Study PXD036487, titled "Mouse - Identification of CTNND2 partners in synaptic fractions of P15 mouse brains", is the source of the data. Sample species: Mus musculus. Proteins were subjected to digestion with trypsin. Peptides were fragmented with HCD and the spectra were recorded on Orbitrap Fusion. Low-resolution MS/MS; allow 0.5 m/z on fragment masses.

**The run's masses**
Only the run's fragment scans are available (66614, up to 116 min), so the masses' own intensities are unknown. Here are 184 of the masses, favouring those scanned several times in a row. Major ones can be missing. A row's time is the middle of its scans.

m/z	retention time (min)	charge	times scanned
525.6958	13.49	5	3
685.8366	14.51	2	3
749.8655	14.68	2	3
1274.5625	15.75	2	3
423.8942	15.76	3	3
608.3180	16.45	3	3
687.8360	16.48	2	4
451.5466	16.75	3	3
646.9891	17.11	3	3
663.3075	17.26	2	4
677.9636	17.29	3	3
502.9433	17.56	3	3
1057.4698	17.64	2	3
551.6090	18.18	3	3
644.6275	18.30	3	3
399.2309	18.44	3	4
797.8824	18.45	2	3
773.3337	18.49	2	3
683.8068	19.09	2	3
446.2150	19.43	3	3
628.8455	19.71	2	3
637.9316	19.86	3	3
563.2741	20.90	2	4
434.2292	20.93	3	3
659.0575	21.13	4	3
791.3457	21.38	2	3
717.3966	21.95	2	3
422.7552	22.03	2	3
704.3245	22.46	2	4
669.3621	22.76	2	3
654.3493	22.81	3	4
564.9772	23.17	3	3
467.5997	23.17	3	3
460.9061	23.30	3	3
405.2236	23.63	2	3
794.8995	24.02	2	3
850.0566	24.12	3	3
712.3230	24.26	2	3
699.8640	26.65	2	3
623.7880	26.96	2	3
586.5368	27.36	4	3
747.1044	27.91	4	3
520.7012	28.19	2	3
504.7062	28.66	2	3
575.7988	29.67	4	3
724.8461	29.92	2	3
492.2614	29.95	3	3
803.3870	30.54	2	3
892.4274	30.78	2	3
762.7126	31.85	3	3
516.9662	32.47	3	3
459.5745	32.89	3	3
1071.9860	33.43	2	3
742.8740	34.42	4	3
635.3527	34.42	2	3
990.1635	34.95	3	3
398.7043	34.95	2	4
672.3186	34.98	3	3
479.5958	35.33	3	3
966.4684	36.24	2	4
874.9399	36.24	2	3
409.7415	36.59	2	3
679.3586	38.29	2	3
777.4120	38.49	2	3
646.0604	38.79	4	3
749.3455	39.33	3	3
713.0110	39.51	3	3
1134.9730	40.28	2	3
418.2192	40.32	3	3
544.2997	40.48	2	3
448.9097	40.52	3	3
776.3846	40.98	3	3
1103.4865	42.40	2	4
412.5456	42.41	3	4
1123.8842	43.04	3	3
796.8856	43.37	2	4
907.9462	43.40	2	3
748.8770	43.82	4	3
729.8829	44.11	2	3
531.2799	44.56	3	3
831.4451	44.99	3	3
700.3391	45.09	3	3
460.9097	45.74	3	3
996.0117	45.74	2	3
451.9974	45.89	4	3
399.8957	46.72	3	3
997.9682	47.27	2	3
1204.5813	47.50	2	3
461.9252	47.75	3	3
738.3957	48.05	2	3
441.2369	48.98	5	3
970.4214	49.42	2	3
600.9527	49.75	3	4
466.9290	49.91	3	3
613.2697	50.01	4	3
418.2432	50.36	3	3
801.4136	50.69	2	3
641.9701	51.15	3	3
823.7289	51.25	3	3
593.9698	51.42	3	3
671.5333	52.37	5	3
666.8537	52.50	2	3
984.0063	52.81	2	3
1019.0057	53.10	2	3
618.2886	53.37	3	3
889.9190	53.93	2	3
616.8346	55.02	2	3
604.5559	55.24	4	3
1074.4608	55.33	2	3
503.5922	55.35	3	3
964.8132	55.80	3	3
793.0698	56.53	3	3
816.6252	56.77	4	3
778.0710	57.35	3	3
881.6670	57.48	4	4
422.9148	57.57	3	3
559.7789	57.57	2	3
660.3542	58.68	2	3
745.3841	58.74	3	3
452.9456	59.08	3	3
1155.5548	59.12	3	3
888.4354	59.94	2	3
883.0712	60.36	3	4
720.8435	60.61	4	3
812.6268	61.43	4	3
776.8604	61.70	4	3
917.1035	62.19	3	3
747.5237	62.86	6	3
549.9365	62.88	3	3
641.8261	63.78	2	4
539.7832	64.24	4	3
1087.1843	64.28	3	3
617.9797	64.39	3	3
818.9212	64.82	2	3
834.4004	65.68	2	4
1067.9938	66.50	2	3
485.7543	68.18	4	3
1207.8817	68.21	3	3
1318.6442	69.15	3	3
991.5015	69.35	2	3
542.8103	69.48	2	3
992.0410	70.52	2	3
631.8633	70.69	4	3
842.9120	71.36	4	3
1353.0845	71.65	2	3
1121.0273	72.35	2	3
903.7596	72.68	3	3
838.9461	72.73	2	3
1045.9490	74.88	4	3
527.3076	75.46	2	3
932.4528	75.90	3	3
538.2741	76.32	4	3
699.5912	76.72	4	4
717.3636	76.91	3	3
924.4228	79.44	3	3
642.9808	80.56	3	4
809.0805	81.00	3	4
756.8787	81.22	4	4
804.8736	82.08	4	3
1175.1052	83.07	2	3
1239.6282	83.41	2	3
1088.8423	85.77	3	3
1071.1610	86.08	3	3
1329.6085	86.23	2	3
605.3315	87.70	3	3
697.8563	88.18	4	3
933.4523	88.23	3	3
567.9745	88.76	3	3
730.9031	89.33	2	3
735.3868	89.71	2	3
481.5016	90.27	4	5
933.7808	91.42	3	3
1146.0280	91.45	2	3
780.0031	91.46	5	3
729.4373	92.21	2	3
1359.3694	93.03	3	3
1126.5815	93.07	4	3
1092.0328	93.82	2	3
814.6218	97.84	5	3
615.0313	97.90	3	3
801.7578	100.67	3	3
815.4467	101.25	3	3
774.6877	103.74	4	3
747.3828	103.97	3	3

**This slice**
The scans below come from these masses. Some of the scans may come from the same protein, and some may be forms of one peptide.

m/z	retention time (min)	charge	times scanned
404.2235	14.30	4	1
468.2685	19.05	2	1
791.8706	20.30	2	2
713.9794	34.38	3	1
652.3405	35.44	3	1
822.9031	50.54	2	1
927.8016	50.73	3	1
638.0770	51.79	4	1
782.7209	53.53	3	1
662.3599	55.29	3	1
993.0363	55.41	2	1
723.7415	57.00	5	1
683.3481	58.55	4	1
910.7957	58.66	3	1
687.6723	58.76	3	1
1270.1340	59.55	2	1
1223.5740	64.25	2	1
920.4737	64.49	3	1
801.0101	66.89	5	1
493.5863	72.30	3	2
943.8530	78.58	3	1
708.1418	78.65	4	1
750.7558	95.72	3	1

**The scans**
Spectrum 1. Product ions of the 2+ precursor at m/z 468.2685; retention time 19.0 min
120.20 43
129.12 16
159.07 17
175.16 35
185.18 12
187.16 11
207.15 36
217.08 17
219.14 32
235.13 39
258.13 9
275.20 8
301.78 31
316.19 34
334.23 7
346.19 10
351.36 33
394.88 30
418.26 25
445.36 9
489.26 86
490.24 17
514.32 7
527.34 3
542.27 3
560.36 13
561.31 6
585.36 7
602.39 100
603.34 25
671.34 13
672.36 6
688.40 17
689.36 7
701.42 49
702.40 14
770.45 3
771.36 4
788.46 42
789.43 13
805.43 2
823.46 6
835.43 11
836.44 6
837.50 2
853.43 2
Ion assignments:
  175.16 y1 +R
  418.26 y3 +KD
  489.26 y4 +A
  602.39 y5 +L
  301.78 y5²⁺
  701.42 y6 +V
  351.36 y6²⁺
  788.46 y7 +S
  394.88 y7²⁺
  235.13 b2 +FS
  334.23 b3 +V
  585.36 y5-NH3
  770.45 y7-H2O
  771.36 y7-NH3
  217.08 b2-H2O
  316.19 b3-H2O
  207.15 a2
  120.20 imm(F)
  490.24 y4 13C
  603.34 y5 13C
  702.40 y6 13C
  789.43 y7 13C
Candidates, best first:
1. FSVLAKDR - high, 99%
From: Protocadherin 1 (Pcdh1, F7BJK1)

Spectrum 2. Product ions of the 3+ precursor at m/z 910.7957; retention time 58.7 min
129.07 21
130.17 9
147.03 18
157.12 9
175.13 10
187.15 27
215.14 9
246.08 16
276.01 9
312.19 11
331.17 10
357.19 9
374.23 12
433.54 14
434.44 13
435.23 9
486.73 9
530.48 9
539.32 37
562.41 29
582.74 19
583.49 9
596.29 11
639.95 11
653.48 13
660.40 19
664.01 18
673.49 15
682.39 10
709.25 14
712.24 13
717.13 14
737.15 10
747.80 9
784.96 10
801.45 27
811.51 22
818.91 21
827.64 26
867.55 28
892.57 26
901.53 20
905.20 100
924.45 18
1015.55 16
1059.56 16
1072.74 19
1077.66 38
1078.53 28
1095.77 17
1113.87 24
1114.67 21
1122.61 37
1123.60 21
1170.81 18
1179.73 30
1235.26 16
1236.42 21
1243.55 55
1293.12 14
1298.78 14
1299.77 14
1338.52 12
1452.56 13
Ion assignments:
  147.03 y1 +K
  246.08 y2 +V
  374.23 y3 +Q
  673.49 y6 +SVI
  867.55 y8 +GH
  1077.66 y10 +PI
  539.32 y10²⁺
  639.95 y12²⁺ +NS
  747.80 y14²⁺ +SE
  562.41 b9²⁺
  1236.42 b10 +L
  1452.56 b12 +SE
  827.64 b14²⁺ +NS
  1122.61 b20²⁺
  1243.55 b22²⁺ +IQ
  1293.12 b23²⁺ +V
  129.07 y1-H2O
  357.19 y3-NH3
  1059.56 y10-H2O
  1078.53 y10 13C
Candidates, best first:
1. FERPTYEAELSENSPIGHSVIQVK - high, 99%
From: Protocadherin 1 (Pcdh1, F7BJK1)

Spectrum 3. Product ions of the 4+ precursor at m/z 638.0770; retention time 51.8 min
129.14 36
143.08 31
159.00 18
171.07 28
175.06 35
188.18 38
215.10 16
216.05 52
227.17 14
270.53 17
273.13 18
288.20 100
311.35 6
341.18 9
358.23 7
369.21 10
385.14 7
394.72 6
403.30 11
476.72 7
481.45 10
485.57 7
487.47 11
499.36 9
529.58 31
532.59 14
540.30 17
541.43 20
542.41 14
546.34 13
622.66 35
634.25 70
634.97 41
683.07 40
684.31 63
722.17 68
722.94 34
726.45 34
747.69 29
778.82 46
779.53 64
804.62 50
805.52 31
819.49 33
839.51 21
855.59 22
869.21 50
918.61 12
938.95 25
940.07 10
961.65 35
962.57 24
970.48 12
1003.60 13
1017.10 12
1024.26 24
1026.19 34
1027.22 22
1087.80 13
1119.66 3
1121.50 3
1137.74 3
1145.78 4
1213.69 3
Ion assignments:
  175.06 y1 +R
  288.20 y2 +I
  403.30 y3 +D
  540.30 y4 +H
  839.51 y7 +LSV
  970.48 y8 +M
  485.57 y8²⁺
  1213.69 y10 +DQ
  961.65 y16²⁺
  1026.19 y17²⁺ +E
  684.31 y17³⁺
  722.17 y18³⁺ +L
  778.82 y20³⁺ +GL
  216.05 b2 +NT
  273.13 b3 +G
  499.36 b5 +LL
  385.14 y3-H2O
  1017.10 y17-H2O²⁺
  369.21 b4-NH3
  188.18 a2
  726.45 y6 or b13²⁺
Candidates, best first:
1. NTGLLESQLSRHDQMLSVHDIR - high, 99%
From: TNF receptor-associated factor 3 (Traf3, Q60803)

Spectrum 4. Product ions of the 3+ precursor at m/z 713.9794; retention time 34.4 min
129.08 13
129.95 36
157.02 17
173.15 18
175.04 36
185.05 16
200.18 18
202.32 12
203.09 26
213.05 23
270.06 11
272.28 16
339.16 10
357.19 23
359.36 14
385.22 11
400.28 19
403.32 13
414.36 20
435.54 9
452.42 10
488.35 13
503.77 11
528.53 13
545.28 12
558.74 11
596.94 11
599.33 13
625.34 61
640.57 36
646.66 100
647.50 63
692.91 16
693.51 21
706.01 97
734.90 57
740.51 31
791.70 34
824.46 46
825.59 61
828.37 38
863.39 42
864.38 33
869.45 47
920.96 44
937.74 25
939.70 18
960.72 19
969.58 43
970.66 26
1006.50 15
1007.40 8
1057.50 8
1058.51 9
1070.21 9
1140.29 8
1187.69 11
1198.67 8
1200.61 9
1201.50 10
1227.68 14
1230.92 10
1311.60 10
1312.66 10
Ion assignments:
  175.04 y1 +R
  400.28 y4 +PAG
  869.45 y8
  435.54 y8²⁺
  1006.50 y9 +H
  706.01 y12²⁺ +EM[+15.9949]E
  734.90 y13²⁺ +G
  791.70 y14²⁺ +I
  863.39 y16²⁺ +GS
  920.96 y17²⁺ +D
  969.58 y18²⁺ +P
  646.66 y18³⁺
  203.09 b2 +TT
  157.02 y1-H2O
  185.05 b2-H2O
  558.74 b11-H2O²⁺
  740.51 b14-H2O²⁺
  272.28 a3
  1007.40 y9 13C
Candidates, best first:
1. TTPDGSIGEM[+15.9949]EHPENEPAGR - high, 99%
From: a variant or close relative of Protocadherin 1 (Pcdh1, F7BJK1)

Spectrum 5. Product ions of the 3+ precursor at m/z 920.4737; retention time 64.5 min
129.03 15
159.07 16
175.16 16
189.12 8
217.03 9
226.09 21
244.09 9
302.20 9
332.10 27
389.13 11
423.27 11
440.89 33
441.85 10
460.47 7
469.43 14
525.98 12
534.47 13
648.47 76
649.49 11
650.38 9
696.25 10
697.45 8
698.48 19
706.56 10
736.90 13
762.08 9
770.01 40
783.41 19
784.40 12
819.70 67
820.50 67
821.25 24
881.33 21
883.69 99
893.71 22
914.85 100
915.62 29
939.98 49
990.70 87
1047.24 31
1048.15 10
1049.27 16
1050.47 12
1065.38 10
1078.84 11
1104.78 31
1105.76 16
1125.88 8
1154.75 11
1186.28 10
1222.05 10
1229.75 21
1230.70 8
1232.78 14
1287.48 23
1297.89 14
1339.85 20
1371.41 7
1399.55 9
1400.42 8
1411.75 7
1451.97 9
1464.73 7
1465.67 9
Ion assignments:
  175.16 y1 +R
  534.47 y10²⁺
  648.47 y13²⁺ +GGN
  770.01 y15²⁺ +QD
  819.70 y16²⁺ +V
  883.69 y17²⁺ +K
  939.98 y18²⁺ +I
  990.70 y19²⁺ +T
  1047.24 y20²⁺ +L
  698.48 y20³⁺
  1104.78 y21²⁺ +D
  736.90 y21³⁺
  1186.28 y22²⁺ +Y
  1229.75 y23²⁺ +S
  1287.48 y24²⁺ +D
  302.20 b2 +WD
  389.13 b3 +S
  881.33 b7
  1464.73 b12
  914.85 parent-H2O³⁺
  159.07 imm(W)
Candidates, best first:
1. WDSYDLTIKVQDGGNPPRASSALLR - high, 99%
From: Protocadherin 1 (Pcdh1, F7BJK1)

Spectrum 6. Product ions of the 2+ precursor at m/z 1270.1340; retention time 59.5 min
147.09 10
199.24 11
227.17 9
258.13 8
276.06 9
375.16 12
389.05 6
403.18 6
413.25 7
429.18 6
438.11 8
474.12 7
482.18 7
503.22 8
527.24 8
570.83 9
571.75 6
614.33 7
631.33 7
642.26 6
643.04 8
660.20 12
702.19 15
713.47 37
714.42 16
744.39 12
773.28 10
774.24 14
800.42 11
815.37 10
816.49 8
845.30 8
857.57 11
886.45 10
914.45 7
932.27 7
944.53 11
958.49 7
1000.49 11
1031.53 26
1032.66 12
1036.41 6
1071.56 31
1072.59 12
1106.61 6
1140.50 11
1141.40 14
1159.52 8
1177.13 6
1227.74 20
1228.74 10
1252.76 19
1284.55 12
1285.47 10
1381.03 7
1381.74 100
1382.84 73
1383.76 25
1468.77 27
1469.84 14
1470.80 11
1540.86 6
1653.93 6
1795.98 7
Ion assignments:
  147.09 y1 +K
  276.06 y2 +E
  375.16 y3 +V
  503.22 y4 +Q
  713.47 y6 +PL
  800.42 y7 +S
  857.57 y8 +G
  944.53 y9 +S
  1031.53 y10 +S
  1227.74 y12 +PV
  643.04 y13²⁺ +G
  1381.74 y14 +P
  1468.77 y15 +S
  1653.93 y17 +NA
  1795.98 y19 +AA
  227.17 b2 +II
  413.25 b4 +AD
  744.39 b7 +DSE
  815.37 b8 +A
  886.45 b9 +A
  1000.49 b10 +N
  1071.56 b11 +A
  258.13 y2-H2O
  1140.50 b12-H2O
  1141.40 b12-NH3
  199.24 a2
  1284.55 y13 or a14
  714.42 y6 13C
  1032.66 y10 13C
  1072.59 b11 13C
  1228.74 y12 13C
  1382.84 y14 13C
  1469.84 y15 13C
Candidates, best first:
1. IIADDSEAANASPGPVSSGSPLQVEK - high, 99%
From: A-kinase anchor protein SPHKAP (Sphkap, Q6NSW3)

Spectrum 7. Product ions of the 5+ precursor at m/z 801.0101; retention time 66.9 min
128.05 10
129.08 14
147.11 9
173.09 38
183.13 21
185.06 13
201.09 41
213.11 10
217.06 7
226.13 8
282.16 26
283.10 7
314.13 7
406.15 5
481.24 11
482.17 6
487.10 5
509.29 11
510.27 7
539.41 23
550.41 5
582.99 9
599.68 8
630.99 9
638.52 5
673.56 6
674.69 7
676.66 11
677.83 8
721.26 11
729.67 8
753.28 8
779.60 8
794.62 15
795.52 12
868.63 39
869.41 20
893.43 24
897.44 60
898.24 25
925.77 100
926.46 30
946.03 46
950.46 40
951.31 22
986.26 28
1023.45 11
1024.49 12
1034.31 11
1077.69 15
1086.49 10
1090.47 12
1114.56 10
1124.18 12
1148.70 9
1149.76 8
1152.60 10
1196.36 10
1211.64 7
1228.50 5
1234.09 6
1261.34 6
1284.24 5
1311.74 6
Ion assignments:
  147.11 y1 +K
  673.56 y6
  1077.69 y10
  539.41 y10²⁺
  582.99 y11²⁺ +S
  1124.18 y30³⁺
  201.09 b2 +VT
  950.46 b17²⁺
  1196.36 b21²⁺
  129.08 y1-H2O
  183.13 b2-H2O
  282.16 b3-H2O
  173.09 a2
Candidates, best first:
1. VTVLDTNDNAPKFERPTYEAELSENSPIGHSVIQVK picked at isotope +3 - medium, 80%
From: Protocadherin 1 (Pcdh1, F7BJK1), if the peptide is right

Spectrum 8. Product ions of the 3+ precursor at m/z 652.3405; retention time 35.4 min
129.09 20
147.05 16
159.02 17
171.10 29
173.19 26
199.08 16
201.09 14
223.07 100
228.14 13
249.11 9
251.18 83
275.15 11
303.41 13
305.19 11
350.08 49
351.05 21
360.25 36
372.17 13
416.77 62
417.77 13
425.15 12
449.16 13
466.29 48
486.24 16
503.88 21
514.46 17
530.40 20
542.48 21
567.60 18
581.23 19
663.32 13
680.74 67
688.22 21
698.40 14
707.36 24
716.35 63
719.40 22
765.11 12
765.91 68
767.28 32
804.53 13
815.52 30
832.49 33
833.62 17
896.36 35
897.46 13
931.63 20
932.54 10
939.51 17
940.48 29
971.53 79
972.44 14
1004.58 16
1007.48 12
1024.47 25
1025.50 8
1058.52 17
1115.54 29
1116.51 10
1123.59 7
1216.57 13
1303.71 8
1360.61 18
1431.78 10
Ion assignments:
  466.29 y3 +YQR
  581.23 y4 +D
  767.28 y6 +SV
  896.36 y7 +E
  1024.47 y8 +Q
  1123.59 y9 +V
  719.40 b7
  360.25 b7²⁺
  832.49 b8 +L
  416.77 b8²⁺
  931.63 b9 +V
  530.40 b10²⁺ +Q
  688.22 b13²⁺ +ESV
  663.32 y5-NH3
  1007.48 y8-NH3
  503.88 y8-H2O²⁺
  940.48 y16-H2O²⁺
  449.16 y3-NH3 or y7²⁺
  833.62 b8 13C
  897.46 y7 13C
  932.54 b9 13C
  1025.50 y8 13C
Candidates, best first:
1. GHRGPTLLVQESVDYQR - high, 99%
From: A-kinase anchor protein SPHKAP (Sphkap, Q6NSW3)

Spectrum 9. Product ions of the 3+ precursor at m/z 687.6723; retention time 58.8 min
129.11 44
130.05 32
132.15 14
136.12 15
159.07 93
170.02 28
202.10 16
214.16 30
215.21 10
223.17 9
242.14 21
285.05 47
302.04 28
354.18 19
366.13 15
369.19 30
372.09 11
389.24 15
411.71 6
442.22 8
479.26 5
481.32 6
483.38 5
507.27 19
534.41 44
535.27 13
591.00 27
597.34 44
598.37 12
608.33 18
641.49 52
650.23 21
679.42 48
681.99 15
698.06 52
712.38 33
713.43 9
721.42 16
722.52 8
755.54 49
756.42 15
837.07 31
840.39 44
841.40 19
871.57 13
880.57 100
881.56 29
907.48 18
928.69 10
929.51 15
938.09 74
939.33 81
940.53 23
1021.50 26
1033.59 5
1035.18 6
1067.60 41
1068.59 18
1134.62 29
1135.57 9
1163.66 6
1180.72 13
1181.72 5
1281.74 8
Relative to scan 5, the neutral mass is about 698.40 Da lighter. Shared peaks include that scan's b2 and b3. Shifted by that mass, divided by the ion's charge: scan 5's y17²⁺ to 534.41 (y10²⁺ here), y18²⁺ to 591.00 (y11²⁺ here), y19²⁺ to 641.49 (y12²⁺ here), y20²⁺ to 698.06 (y13²⁺ here), y21²⁺ to 755.54 (y14²⁺ here).
Ion assignments:
  369.19 y3 +PPR
  483.38 y4 +N
  242.14 y4²⁺
  597.34 y6 +GG
  712.38 y7 +D
  840.39 y8 +Q
  939.33 y9 +V
  1067.60 y10 +K
  534.41 y10²⁺
  1180.72 y11 +I
  591.00 y11²⁺
  1281.74 y12 +T
  641.49 y12²⁺
  698.06 y13²⁺ +L
  755.54 y14²⁺ +D
  837.07 y15²⁺ +Y
  880.57 y16²⁺ +S
  938.09 y17²⁺ +D
  302.04 b2 +WD
  389.24 b3 +S
  411.71 y8-H2O²⁺
  1163.66 y11-NH3
  871.57 y16-H2O²⁺
  681.99 parent-H2O³⁺
  136.12 imm(Y)
  159.07 imm(W)
  598.37 y6 13C
  713.43 y7 13C
  841.40 y8 13C
  1068.59 y10 13C
  1181.72 y11 13C
Candidates, best first:
1. WDSYDLTIKVQDGGNPPR - high, 99%
From: Protocadherin 1 (Pcdh1, F7BJK1)

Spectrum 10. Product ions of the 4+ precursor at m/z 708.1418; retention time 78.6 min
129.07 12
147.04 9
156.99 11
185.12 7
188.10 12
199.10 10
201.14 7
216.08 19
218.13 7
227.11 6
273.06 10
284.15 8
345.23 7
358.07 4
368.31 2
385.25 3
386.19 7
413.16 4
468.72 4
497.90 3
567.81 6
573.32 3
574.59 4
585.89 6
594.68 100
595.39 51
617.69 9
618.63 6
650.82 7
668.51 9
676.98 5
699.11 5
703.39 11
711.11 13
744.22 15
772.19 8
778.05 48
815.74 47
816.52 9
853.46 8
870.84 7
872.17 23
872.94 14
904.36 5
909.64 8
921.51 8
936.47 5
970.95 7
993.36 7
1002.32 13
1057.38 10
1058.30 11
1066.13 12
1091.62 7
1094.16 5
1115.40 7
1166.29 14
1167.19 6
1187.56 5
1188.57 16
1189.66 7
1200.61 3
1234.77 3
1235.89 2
Ion assignments:
  147.04 y1 +K
  218.13 y2 +A
  1234.77 y11
  1002.32 y18²⁺
  668.51 y18³⁺
  1066.13 y19²⁺ +Q
  711.11 y19³⁺
  744.22 y20³⁺ +V
  1166.29 y21²⁺ +T
  778.05 y21³⁺
  815.74 y22³⁺ +I
  872.17 y24³⁺ +GL
  216.08 b2 +NT
  273.06 b3 +G
  386.19 b4 +L
  1200.61 b22²⁺
  129.07 y1-H2O
  201.14 y2-NH3
  413.16 y4-NH3
  199.10 b2-NH3
  188.10 a2
  1057.38 y19-H2O²⁺ or y19-NH3²⁺
  1235.89 y11 13C
Candidates, best first:
1. NTGLITVQGPVDREDLSTLRFSVLAK - high, 99%
From: Protocadherin 1 (Pcdh1, F7BJK1)

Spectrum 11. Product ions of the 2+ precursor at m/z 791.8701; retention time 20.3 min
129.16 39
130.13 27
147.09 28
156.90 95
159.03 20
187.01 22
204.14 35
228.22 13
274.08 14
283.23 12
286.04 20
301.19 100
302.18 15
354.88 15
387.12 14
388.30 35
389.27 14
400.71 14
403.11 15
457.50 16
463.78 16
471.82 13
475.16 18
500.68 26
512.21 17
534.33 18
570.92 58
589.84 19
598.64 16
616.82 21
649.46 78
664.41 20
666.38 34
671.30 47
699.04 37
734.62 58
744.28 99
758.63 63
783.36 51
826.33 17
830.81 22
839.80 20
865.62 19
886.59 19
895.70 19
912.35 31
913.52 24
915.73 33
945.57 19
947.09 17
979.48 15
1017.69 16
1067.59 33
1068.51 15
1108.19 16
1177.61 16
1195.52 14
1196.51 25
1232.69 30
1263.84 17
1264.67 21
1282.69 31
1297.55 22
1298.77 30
Ion assignments:
  147.09 y1 +K
  204.14 y2 +G
  301.19 y3 +P
  388.30 y4 +S
  475.16 y5 +S
  671.30 y7 +PV
  758.63 y8 +S
  895.70 y9 +H
  1067.59 y11 +GN[+0.9840]
  534.33 y11²⁺
  1196.51 y12 +E
  1297.55 y13 +T
  649.46 y13²⁺
  699.04 y14²⁺ +V
  734.62 y15²⁺ +A
  187.01 b2 +DA
  286.04 b3 +V
  387.12 b4 +T
  912.35 b9
  1195.52 b12 +PVS
  1282.69 b13 +S
  129.16 y1-H2O
  283.23 y3-H2O
  1177.61 b12-H2O
  1264.67 b13-H2O
  159.03 a2
  783.36 parent-H2O²⁺
  1068.51 y11 13C
Candidates, best first:
1. DAVTEGN[+0.9840]HSPVSSPGK - fairly high, 95%
From: A-kinase anchor protein SPHKAP (Sphkap, Q6NSW3)

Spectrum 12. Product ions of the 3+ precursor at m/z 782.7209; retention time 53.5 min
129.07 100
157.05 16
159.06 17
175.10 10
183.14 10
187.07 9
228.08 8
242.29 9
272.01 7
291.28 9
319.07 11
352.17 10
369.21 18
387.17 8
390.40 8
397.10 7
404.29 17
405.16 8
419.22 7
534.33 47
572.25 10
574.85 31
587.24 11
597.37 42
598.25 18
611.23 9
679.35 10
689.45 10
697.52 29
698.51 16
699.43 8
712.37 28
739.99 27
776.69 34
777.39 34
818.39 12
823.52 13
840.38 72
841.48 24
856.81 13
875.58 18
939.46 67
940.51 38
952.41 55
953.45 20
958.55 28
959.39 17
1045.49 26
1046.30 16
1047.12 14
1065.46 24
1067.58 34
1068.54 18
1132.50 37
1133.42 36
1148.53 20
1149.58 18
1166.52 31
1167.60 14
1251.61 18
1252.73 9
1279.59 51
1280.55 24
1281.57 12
Compared with scan 9, the neutral mass is about 285.15 Da heavier. Shared peaks include scan 9's y3, y4²⁺, y6, y7, y8, y9, y10 and y10²⁺. Moved by the same mass: that scan's b2 to 587.24 (b4 here).
Ion assignments:
  175.10 y1 +R
  272.01 y2 +P
  369.21 y3 +P
  242.29 y4²⁺ +N
  597.37 y6 +GG
  712.37 y7 +D
  840.38 y8 +Q
  939.46 y9 +V
  1067.58 y10 +K
  534.33 y10²⁺
  739.99 y19³⁺
  587.24 b4
  419.22 b6²⁺ +SY
  952.41 b7 +D
  1065.46 b8 +L
  1166.52 b9 +T
  1279.59 b10 +I
  818.39 b13²⁺ +KVQ
  875.58 b14²⁺ +D
  157.05 y1-H2O
  352.17 y3-NH3
  1148.53 b9-H2O
  776.69 parent-H2O³⁺
  159.06 imm(W)
  598.25 y6 13C
  841.48 y8 13C
  940.51 y9 13C
  953.45 b7 13C
  1068.54 y10 13C
  1149.58 b9-H2O 13C
  1167.60 b9 13C
  1280.55 b10 13C
Candidates, best first:
1. ERWDSYDLTIKVQDGGNPPR - high, 99%
From: Protocadherin 1 (Pcdh1, F7BJK1)

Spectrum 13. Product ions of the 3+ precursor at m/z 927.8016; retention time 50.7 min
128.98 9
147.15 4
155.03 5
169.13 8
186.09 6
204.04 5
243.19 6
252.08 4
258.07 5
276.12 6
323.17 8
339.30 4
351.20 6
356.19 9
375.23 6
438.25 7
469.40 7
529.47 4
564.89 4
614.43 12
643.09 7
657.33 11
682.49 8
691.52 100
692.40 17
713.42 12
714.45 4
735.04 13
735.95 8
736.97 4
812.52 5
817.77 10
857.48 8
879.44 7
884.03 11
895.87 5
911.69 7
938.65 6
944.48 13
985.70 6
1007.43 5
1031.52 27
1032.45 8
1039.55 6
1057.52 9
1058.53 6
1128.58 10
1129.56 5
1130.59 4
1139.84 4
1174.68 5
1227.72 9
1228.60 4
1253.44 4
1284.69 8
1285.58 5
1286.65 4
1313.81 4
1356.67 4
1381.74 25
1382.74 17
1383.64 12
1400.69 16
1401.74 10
Against scan 6, the neutral mass is about 242.13 Da heavier. The peaks in common include that scan's y1, y2, y3, y6, y9, y10, y12 and y14. Shifted by that mass: that scan's b2 to 469.40 (b4 here), b8 to 1057.52 (b10 here), b9 to 1128.58 (b11 here).
Ion assignments:
  147.15 y1 +K
  276.12 y2 +E
  375.23 y3 +V
  713.42 y6 +PLQ
  944.48 y9 +SGS
  1031.52 y10 +S
  1227.72 y12 +PV
  614.43 y12²⁺
  1284.69 y13 +G
  1381.74 y14 +P
  691.52 y14²⁺
  735.04 y15²⁺ +S
  243.19 b2 +NK
  356.19 b3 +I
  469.40 b4 +I
  1057.52 b10
  529.47 b10²⁺
  1128.58 b11 +A
  564.89 b11²⁺
  657.33 b13²⁺ +NA
  1400.69 b14 +S
  258.07 y2-H2O
  682.49 y14-H2O²⁺
  339.30 b3-NH3
  1039.55 b10-H2O
  857.48 y8 or b8
  714.45 y6 13C
  1032.45 y10 13C
  1058.53 b10 13C
  1129.56 b11 13C
  1228.60 y12 13C
  1285.58 y13 13C
  1382.74 y14 13C
  1401.74 b14 13C
Candidates, best first:
1. NKIIADDSEAANASPGPVSSGSPLQVEK - high, 99%
From: A-kinase anchor protein SPHKAP (Sphkap, Q6NSW3)

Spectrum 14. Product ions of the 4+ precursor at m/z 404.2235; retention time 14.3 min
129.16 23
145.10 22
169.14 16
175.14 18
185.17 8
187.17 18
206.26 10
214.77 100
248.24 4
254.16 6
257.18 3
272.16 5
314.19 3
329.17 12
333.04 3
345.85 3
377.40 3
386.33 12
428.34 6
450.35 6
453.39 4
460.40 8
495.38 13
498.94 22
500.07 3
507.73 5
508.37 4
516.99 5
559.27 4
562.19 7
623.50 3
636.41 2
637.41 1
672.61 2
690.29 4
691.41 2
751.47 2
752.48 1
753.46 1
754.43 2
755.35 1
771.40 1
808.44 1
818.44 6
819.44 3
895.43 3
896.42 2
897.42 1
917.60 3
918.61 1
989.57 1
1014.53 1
Ion assignments:
  175.14 y1 +R
  428.34 y3 +PR
  214.77 y3²⁺
  272.16 y4²⁺ +D
  690.29 y5 +F
  345.85 y5²⁺
  989.57 y8 +PSD
  495.38 y8²⁺
  559.27 y9²⁺ +K
  623.50 y10²⁺ +K
  185.17 b4²⁺
  314.19 y2-NH3
  145.10 a2
  691.41 y5 13C
Candidates, best first:
1. TAPVKKPSDFDPRR - high, 99%
From: A-kinase anchor protein SPHKAP (Sphkap, Q6NSW3)

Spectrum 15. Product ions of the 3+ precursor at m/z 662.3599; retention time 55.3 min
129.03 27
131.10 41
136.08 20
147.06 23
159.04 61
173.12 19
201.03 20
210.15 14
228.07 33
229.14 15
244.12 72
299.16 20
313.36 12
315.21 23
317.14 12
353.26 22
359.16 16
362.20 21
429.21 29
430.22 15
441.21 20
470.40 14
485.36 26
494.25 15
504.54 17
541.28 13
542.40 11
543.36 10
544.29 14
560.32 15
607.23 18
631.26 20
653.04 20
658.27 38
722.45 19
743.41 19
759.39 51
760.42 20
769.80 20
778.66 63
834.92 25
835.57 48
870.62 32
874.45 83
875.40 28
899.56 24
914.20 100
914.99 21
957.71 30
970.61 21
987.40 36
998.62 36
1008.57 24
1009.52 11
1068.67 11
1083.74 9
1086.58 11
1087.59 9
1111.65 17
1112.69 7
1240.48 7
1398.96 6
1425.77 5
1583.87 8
Ion assignments:
  147.06 y1 +K
  244.12 y2 +P
  315.21 y3 +A
  429.21 y4 +N
  544.29 y5 +D
  658.27 y6 +N
  759.39 y7 +T
  874.45 y8 +D
  987.40 y9 +L
  494.25 y9²⁺
  1086.58 y10 +V
  778.66 y14²⁺
  834.92 y15²⁺ +L
  870.62 y16²⁺ +A
  914.20 y17²⁺ +S
  957.71 y18²⁺ +S
  159.04 b2 +AS
  317.14 b4 +SA
  899.56 b9
  998.62 b10 +V
  1111.65 b11 +L
  129.03 y1-H2O
  485.36 y9-H2O²⁺
  1425.77 y13-NH3
  228.07 b3-H2O
  299.16 b4-H2O
  441.21 b9-H2O²⁺
  131.10 a2
  760.42 y7 13C
  875.40 y8 13C
  1087.59 y10 13C
  1112.69 b11 13C
Candidates, best first:
1. ASSALLRVTVLDTNDNAPK - high, 99%
From: Protocadherin 1 (Pcdh1, F7BJK1)

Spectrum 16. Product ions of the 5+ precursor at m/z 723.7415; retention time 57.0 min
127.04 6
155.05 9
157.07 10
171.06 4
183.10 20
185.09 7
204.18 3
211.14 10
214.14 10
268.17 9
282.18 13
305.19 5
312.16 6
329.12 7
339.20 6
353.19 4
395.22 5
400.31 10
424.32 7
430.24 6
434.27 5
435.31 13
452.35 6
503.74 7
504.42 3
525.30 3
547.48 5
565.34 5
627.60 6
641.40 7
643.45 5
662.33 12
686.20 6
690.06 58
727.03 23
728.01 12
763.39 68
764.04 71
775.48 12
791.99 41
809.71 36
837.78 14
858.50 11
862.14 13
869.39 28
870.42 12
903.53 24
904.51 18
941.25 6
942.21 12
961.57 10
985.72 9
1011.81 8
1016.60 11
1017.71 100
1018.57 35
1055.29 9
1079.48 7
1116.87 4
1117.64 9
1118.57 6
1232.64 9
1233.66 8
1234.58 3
Ion assignments:
  400.31 y4
  643.45 y6 +NE
  869.39 y8 +PE
  503.74 y9²⁺ +H
  727.03 y13²⁺
  961.57 y18²⁺
  641.40 y18³⁺
  942.21 y25³⁺
  1017.71 y27³⁺ +PE
  1055.29 y28³⁺ +L
  171.06 b2 +LG
  268.17 b3 +P
  452.35 b5 +LA
  565.34 b6 +L
  662.33 b7 +P
  157.07 y1-H2O
  214.14 y2-H2O
  434.27 b5-H2O
  547.48 b6-H2O
  1016.60 b19-H2O²⁺
  353.19 a4
  424.32 a5
  763.39 a8
  1011.81 y19²⁺ or y27-H2O³⁺
  870.42 y8 13C
Candidates, best first:
1. LGPLALPEDHYERTTPDGSIGEMEHPENEPAGR - fairly high, 90%
From: a variant or close relative of Protocadherin 1 (Pcdh1, F7BJK1)

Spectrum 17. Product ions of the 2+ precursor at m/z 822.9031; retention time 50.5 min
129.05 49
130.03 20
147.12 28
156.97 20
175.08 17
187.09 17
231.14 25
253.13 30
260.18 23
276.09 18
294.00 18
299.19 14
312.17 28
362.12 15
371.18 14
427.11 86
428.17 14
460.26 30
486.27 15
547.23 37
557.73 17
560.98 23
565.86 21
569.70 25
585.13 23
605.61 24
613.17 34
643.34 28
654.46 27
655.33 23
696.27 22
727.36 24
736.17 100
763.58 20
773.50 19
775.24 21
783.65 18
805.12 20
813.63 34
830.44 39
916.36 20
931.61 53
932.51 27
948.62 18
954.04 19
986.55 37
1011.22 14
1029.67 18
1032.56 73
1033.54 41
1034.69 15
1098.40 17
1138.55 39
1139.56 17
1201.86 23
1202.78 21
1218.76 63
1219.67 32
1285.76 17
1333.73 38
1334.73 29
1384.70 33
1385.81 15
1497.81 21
Ion assignments:
  276.09 y2 +TR
  460.26 y4 +PS
  547.23 y5 +S
  773.50 y7 +LL
  830.44 y8 +G
  931.61 y9 +T
  1032.56 y10 +T
  1218.76 y11 +W
  1333.73 y12 +D
  312.17 b3 +SSH
  427.11 b4 +D
  613.17 b5 +W
  1098.40 b10
  643.34 y6-NH3
  156.97 b2-H2O
  696.27 b6-H2O
  147.12 a2
  175.08 b2 or y1
  736.17 y13²⁺ or b14²⁺
  813.63 parent-H2O²⁺
  428.17 b4 13C
  932.51 y9 13C
  1033.54 y10 13C
  1219.67 y11 13C
  1334.73 y12 13C
Candidates, best first:
1. SSHDWTTGLLSPSTR - high, 99%
From: A-kinase anchor protein SPHKAP (Sphkap, Q6NSW3)

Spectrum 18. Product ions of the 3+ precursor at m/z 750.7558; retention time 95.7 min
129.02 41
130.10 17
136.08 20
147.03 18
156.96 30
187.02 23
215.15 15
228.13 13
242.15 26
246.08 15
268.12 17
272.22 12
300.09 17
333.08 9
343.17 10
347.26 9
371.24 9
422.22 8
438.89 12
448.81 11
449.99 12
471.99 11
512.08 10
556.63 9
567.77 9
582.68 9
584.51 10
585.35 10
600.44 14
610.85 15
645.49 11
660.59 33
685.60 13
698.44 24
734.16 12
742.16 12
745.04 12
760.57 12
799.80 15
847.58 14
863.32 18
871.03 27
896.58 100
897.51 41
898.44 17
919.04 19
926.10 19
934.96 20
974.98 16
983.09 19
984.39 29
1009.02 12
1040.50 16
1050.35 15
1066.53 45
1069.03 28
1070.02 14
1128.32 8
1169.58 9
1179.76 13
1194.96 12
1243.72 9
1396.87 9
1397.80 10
Ion assignments:
  147.03 y1 +K
  422.22 y3 +FK
  585.35 y4 +Y
  896.58 y7 +PTI
  448.81 y7²⁺
  1066.53 y9 +GI
  1179.76 y10 +L
  734.16 y13²⁺ +ASE
  919.04 y16²⁺ +WIA
  983.09 y17²⁺ +Q
  600.44 b5
  129.02 y1-H2O
  760.57 y14-H2O²⁺
  268.12 b3-H2O
  698.44 y5 or y12²⁺
  745.04 parent-H2O³⁺
  136.08 imm(Y)
  897.51 y7 13C
Candidates, best first:
1. ATLQWIAASELGIPTIYFKK - high, 99%
From: A-kinase anchor protein SPHKAP (Sphkap, Q6NSW3)

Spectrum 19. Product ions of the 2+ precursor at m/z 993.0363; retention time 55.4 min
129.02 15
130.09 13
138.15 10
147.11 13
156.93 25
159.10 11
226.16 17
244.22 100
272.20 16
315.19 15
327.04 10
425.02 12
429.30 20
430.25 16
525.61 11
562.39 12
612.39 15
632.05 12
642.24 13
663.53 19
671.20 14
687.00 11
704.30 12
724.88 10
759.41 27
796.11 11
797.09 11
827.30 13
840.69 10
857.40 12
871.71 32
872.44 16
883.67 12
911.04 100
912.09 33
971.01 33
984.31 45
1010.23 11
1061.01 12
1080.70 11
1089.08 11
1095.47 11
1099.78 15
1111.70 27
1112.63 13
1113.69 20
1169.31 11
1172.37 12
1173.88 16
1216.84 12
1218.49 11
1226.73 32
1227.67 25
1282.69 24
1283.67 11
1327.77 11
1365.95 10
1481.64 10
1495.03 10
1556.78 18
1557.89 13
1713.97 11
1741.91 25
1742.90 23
The same neutral mass as scan 15, in a different charge state and at about the same time. The peaks in common include that scan's b2, b11, y1, y2, y3, y4 and y7.
Ion assignments:
  147.11 y1 +K
  244.22 y2 +P
  315.19 y3 +A
  429.30 y4 +N
  759.41 y7 +TND
  159.10 b2 +AS
  430.25 b5 +SAL
  1111.70 b11
  1226.73 b12 +D
  1327.77 b13 +T
  1556.78 b15 +ND
  1741.91 b17 +NA
  871.71 b17²⁺
  129.02 y1-H2O
  226.16 y2-H2O
  857.40 y8-NH3
  911.04 b18-H2O²⁺
  1713.97 a17
  984.31 parent-H2O²⁺
  1112.63 b11 13C
  1227.67 b12 13C
  1557.89 b15 13C
  1742.90 b17 13C
Candidates, best first:
1. ASSALLRVTVLDTNDNAPK - high, 99%
From: Protocadherin 1 (Pcdh1, F7BJK1)

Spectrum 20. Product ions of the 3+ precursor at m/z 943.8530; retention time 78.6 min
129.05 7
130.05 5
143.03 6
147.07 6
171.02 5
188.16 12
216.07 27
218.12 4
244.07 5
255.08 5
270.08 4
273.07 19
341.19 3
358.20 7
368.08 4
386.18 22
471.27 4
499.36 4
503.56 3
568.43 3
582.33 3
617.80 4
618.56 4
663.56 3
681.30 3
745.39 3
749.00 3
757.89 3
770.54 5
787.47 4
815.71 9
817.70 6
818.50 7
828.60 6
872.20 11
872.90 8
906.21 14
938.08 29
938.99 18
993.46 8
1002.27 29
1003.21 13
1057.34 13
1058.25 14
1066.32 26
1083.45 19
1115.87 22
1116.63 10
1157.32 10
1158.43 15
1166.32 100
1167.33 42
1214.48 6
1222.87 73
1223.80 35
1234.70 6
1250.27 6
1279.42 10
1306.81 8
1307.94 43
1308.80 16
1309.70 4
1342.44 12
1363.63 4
Same neutral mass as scan 10, in a different charge state and at about the same time. The peaks in common include scan 10's y1, y2, y11, y18²⁺, y19²⁺, y21²⁺, y22³⁺ and y24³⁺.
Ion assignments:
  147.07 y1 +K
  218.12 y2 +A
  1234.70 y11
  1002.27 y18²⁺
  1066.32 y19²⁺ +Q
  1115.87 y20²⁺ +V
  1166.32 y21²⁺ +T
  1222.87 y22²⁺ +I
  815.71 y22³⁺
  1279.42 y23²⁺ +L
  1307.94 y24²⁺ +G
  872.20 y24³⁺
  906.21 y25³⁺ +T
  216.07 b2 +NT
  273.07 b3 +G
  386.18 b4 +L
  1083.45 b20²⁺
  1250.27 b23²⁺ +FSV
  1306.81 b24²⁺ +L
  1342.44 b25²⁺ +A
  129.05 y1-H2O
  1057.34 y19-H2O²⁺
  255.08 b3-H2O
  368.08 b4-H2O
  582.33 b6-H2O
  681.30 b7-H2O
  188.16 a2
  358.20 a4
  471.27 a5
  1157.32 b21²⁺ or y21-H2O²⁺
  938.08 parent-H2O³⁺
Candidates, best first:
1. NTGLITVQGPVDREDLSTLRFSVLAK - high, 99%
From: Protocadherin 1 (Pcdh1, F7BJK1)

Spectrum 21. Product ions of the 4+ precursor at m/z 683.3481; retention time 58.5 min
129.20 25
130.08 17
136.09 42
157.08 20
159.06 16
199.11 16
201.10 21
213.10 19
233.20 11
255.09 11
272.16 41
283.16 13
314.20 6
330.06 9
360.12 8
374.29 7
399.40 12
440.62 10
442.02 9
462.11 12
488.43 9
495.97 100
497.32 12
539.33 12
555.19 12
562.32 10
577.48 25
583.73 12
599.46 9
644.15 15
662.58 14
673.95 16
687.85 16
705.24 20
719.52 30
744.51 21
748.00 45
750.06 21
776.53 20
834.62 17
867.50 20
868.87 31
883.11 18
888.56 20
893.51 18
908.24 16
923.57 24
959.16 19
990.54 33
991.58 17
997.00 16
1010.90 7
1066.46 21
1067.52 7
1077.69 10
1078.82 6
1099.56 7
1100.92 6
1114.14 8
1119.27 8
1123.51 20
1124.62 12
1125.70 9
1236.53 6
The same neutral mass as scan 2, in a different charge state and at about the same time. The peaks in common include scan 2's b9²⁺, b10, y3, y8, y10, y10²⁺ and y14²⁺.
Ion assignments:
  374.29 y3 +QVK
  867.50 y8
  1077.69 y10 +PI
  539.33 y10²⁺
  748.00 y14²⁺
  868.87 y16²⁺ +EL
  1100.92 y20²⁺
  1123.51 b9
  562.32 b9²⁺
  1236.53 b10 +L
  662.58 b11²⁺ +S
  129.20 y1-H2O
  923.57 b7 or b16-H2O²⁺
  136.09 imm(Y)
  1078.82 y10 13C
  1124.62 b9 13C
Candidates, best first:
1. FERPTYEAELSENSPIGHSVIQVK - fairly high, 90%
From: Protocadherin 1 (Pcdh1, F7BJK1)

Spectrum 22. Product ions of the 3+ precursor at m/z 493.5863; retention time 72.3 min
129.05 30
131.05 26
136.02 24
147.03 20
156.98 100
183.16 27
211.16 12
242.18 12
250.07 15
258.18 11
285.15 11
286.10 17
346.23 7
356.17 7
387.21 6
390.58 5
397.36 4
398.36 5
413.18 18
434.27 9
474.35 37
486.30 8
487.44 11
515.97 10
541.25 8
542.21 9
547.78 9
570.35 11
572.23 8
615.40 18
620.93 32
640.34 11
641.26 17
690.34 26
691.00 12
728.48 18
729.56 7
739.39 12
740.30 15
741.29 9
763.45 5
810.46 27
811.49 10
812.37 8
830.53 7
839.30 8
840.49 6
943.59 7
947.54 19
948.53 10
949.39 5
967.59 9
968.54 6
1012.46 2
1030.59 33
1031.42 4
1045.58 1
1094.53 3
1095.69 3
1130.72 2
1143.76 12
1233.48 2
Ion assignments:
  147.03 y1 +K
  250.07 y2 +C
  413.18 y3 +Y
  541.25 y4 +Q
  640.34 y5 +V
  739.39 y6 +V
  810.46 y7 +A
  947.54 y8 +H
  474.35 y8²⁺
  1094.53 y9 +F
  547.78 y9²⁺
  690.34 y12²⁺ +GDI
  156.98 b2 +VG
  740.30 b7
  839.30 b8 +V
  615.40 b11²⁺ +VQY
  129.05 a2 or y1-H2O
  136.02 imm(Y)
  741.29 b7 13C
  811.49 y7 13C
  948.53 y8 13C
  1095.69 y9 13C
Candidates, best first:
1. VGDIFHAVVQYCK - high, 99%
From: A-kinase anchor protein SPHKAP (Sphkap, Q6NSW3)

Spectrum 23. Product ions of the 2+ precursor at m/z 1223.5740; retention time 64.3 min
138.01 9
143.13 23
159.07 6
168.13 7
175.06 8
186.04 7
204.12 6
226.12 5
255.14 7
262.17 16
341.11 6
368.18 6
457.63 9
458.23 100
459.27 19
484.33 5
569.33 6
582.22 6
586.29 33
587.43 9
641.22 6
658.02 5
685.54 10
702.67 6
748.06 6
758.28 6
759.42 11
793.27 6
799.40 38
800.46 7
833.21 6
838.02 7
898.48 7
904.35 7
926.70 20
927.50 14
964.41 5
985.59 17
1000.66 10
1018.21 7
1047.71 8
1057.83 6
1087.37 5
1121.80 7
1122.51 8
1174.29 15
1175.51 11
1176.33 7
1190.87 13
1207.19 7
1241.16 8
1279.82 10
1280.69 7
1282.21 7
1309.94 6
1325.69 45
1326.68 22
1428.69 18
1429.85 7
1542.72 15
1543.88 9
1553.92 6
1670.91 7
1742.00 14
Ion assignments:
  175.06 y1 +R
  262.17 y2 +S
  458.23 y4 +PV
  586.29 y5 +Q
  685.54 y6 +V
  799.40 y7 +N
  898.48 y8 +V
  985.59 y9 +S
  1325.69 y12 +PQD
  1428.69 y13 +C
  1542.72 y14 +N
  1670.91 y15 +Q
  1742.00 y16 +A
  186.04 b2 +AN
  904.35 b9
  569.33 y5-NH3
  168.13 b2-H2O
  255.14 b3-H2O
  368.18 b4-H2O
  484.33 b5-NH3
  758.28 b8-H2O
  759.42 b8-NH3
  1122.51 y21-H2O²⁺ or y21-NH3²⁺
  459.27 y4 13C
  587.43 y5 13C
  800.46 y7 13C
  1326.68 y12 13C
  1429.85 y13 13C
  1543.88 y14 13C
Candidates, best first:
1. ANSLDGFAQNCPQDSVNVQPVSR - high, 99%
From: A-kinase anchor protein SPHKAP (Sphkap, Q6NSW3)

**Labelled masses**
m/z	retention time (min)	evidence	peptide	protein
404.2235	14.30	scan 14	TAPVKKPSDFDPRR	Sphkap
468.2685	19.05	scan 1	FSVLAKDR	Pcdh1
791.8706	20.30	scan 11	DAVTEGN[+0.9840]HSPVSSPGK	Sphkap
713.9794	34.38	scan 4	TTPDGSIGEM[+15.9949]EHPENEPAGR	a variant or close relative of Pcdh1
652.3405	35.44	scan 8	GHRGPTLLVQESVDYQR	Sphkap
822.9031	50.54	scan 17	SSHDWTTGLLSPSTR	Sphkap
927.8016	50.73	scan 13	NKIIADDSEAANASPGPVSSGSPLQVEK	Sphkap
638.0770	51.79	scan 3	NTGLLESQLSRHDQMLSVHDIR	Traf3
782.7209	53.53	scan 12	ERWDSYDLTIKVQDGGNPPR	Pcdh1
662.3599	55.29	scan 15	ASSALLRVTVLDTNDNAPK	Pcdh1
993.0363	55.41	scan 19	ASSALLRVTVLDTNDNAPK	Pcdh1
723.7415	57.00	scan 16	LGPLALPEDHYERTTPDGSIGEMEHPENEPAGR	a variant or close relative of Pcdh1
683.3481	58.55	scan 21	FERPTYEAELSENSPIGHSVIQVK	Pcdh1
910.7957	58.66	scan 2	FERPTYEAELSENSPIGHSVIQVK	Pcdh1
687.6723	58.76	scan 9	WDSYDLTIKVQDGGNPPR	Pcdh1
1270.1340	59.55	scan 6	IIADDSEAANASPGPVSSGSPLQVEK	Sphkap
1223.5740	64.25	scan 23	ANSLDGFAQNCPQDSVNVQPVSR	Sphkap
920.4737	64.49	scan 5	WDSYDLTIKVQDGGNPPRASSALLR	Pcdh1
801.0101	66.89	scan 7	VTVLDTNDNAPKFERPTYEAELSENSPIGHSVIQVK picked at isotope +3 (uncertain)	Pcdh1, if the peptide is right
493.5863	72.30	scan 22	VGDIFHAVVQYCK	Sphkap
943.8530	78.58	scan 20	NTGLITVQGPVDREDLSTLRFSVLAK	Pcdh1
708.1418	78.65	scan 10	NTGLITVQGPVDREDLSTLRFSVLAK	Pcdh1
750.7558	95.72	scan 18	ATLQWIAASELGIPTIYFKK	Sphkap

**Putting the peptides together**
- Scans 1, 2, 4, 5, 9, 10, 12, 15, 16, 19, 20 and 21: 9 peptides of Protocadherin 1 (Pcdh1, F7BJK1) or of its close relatives. Scan 7 may belong here too.
- Scans 6, 8, 11, 13, 14, 17, 18, 22 and 23: 9 peptides of A-kinase anchor protein SPHKAP (Sphkap, Q6NSW3). These scans cover residues 1200-1214, 1242-1264, 1306-1333, 1343-1359, 1361-1390, 1613-1632 and 1655-1667 of its 1687 residues.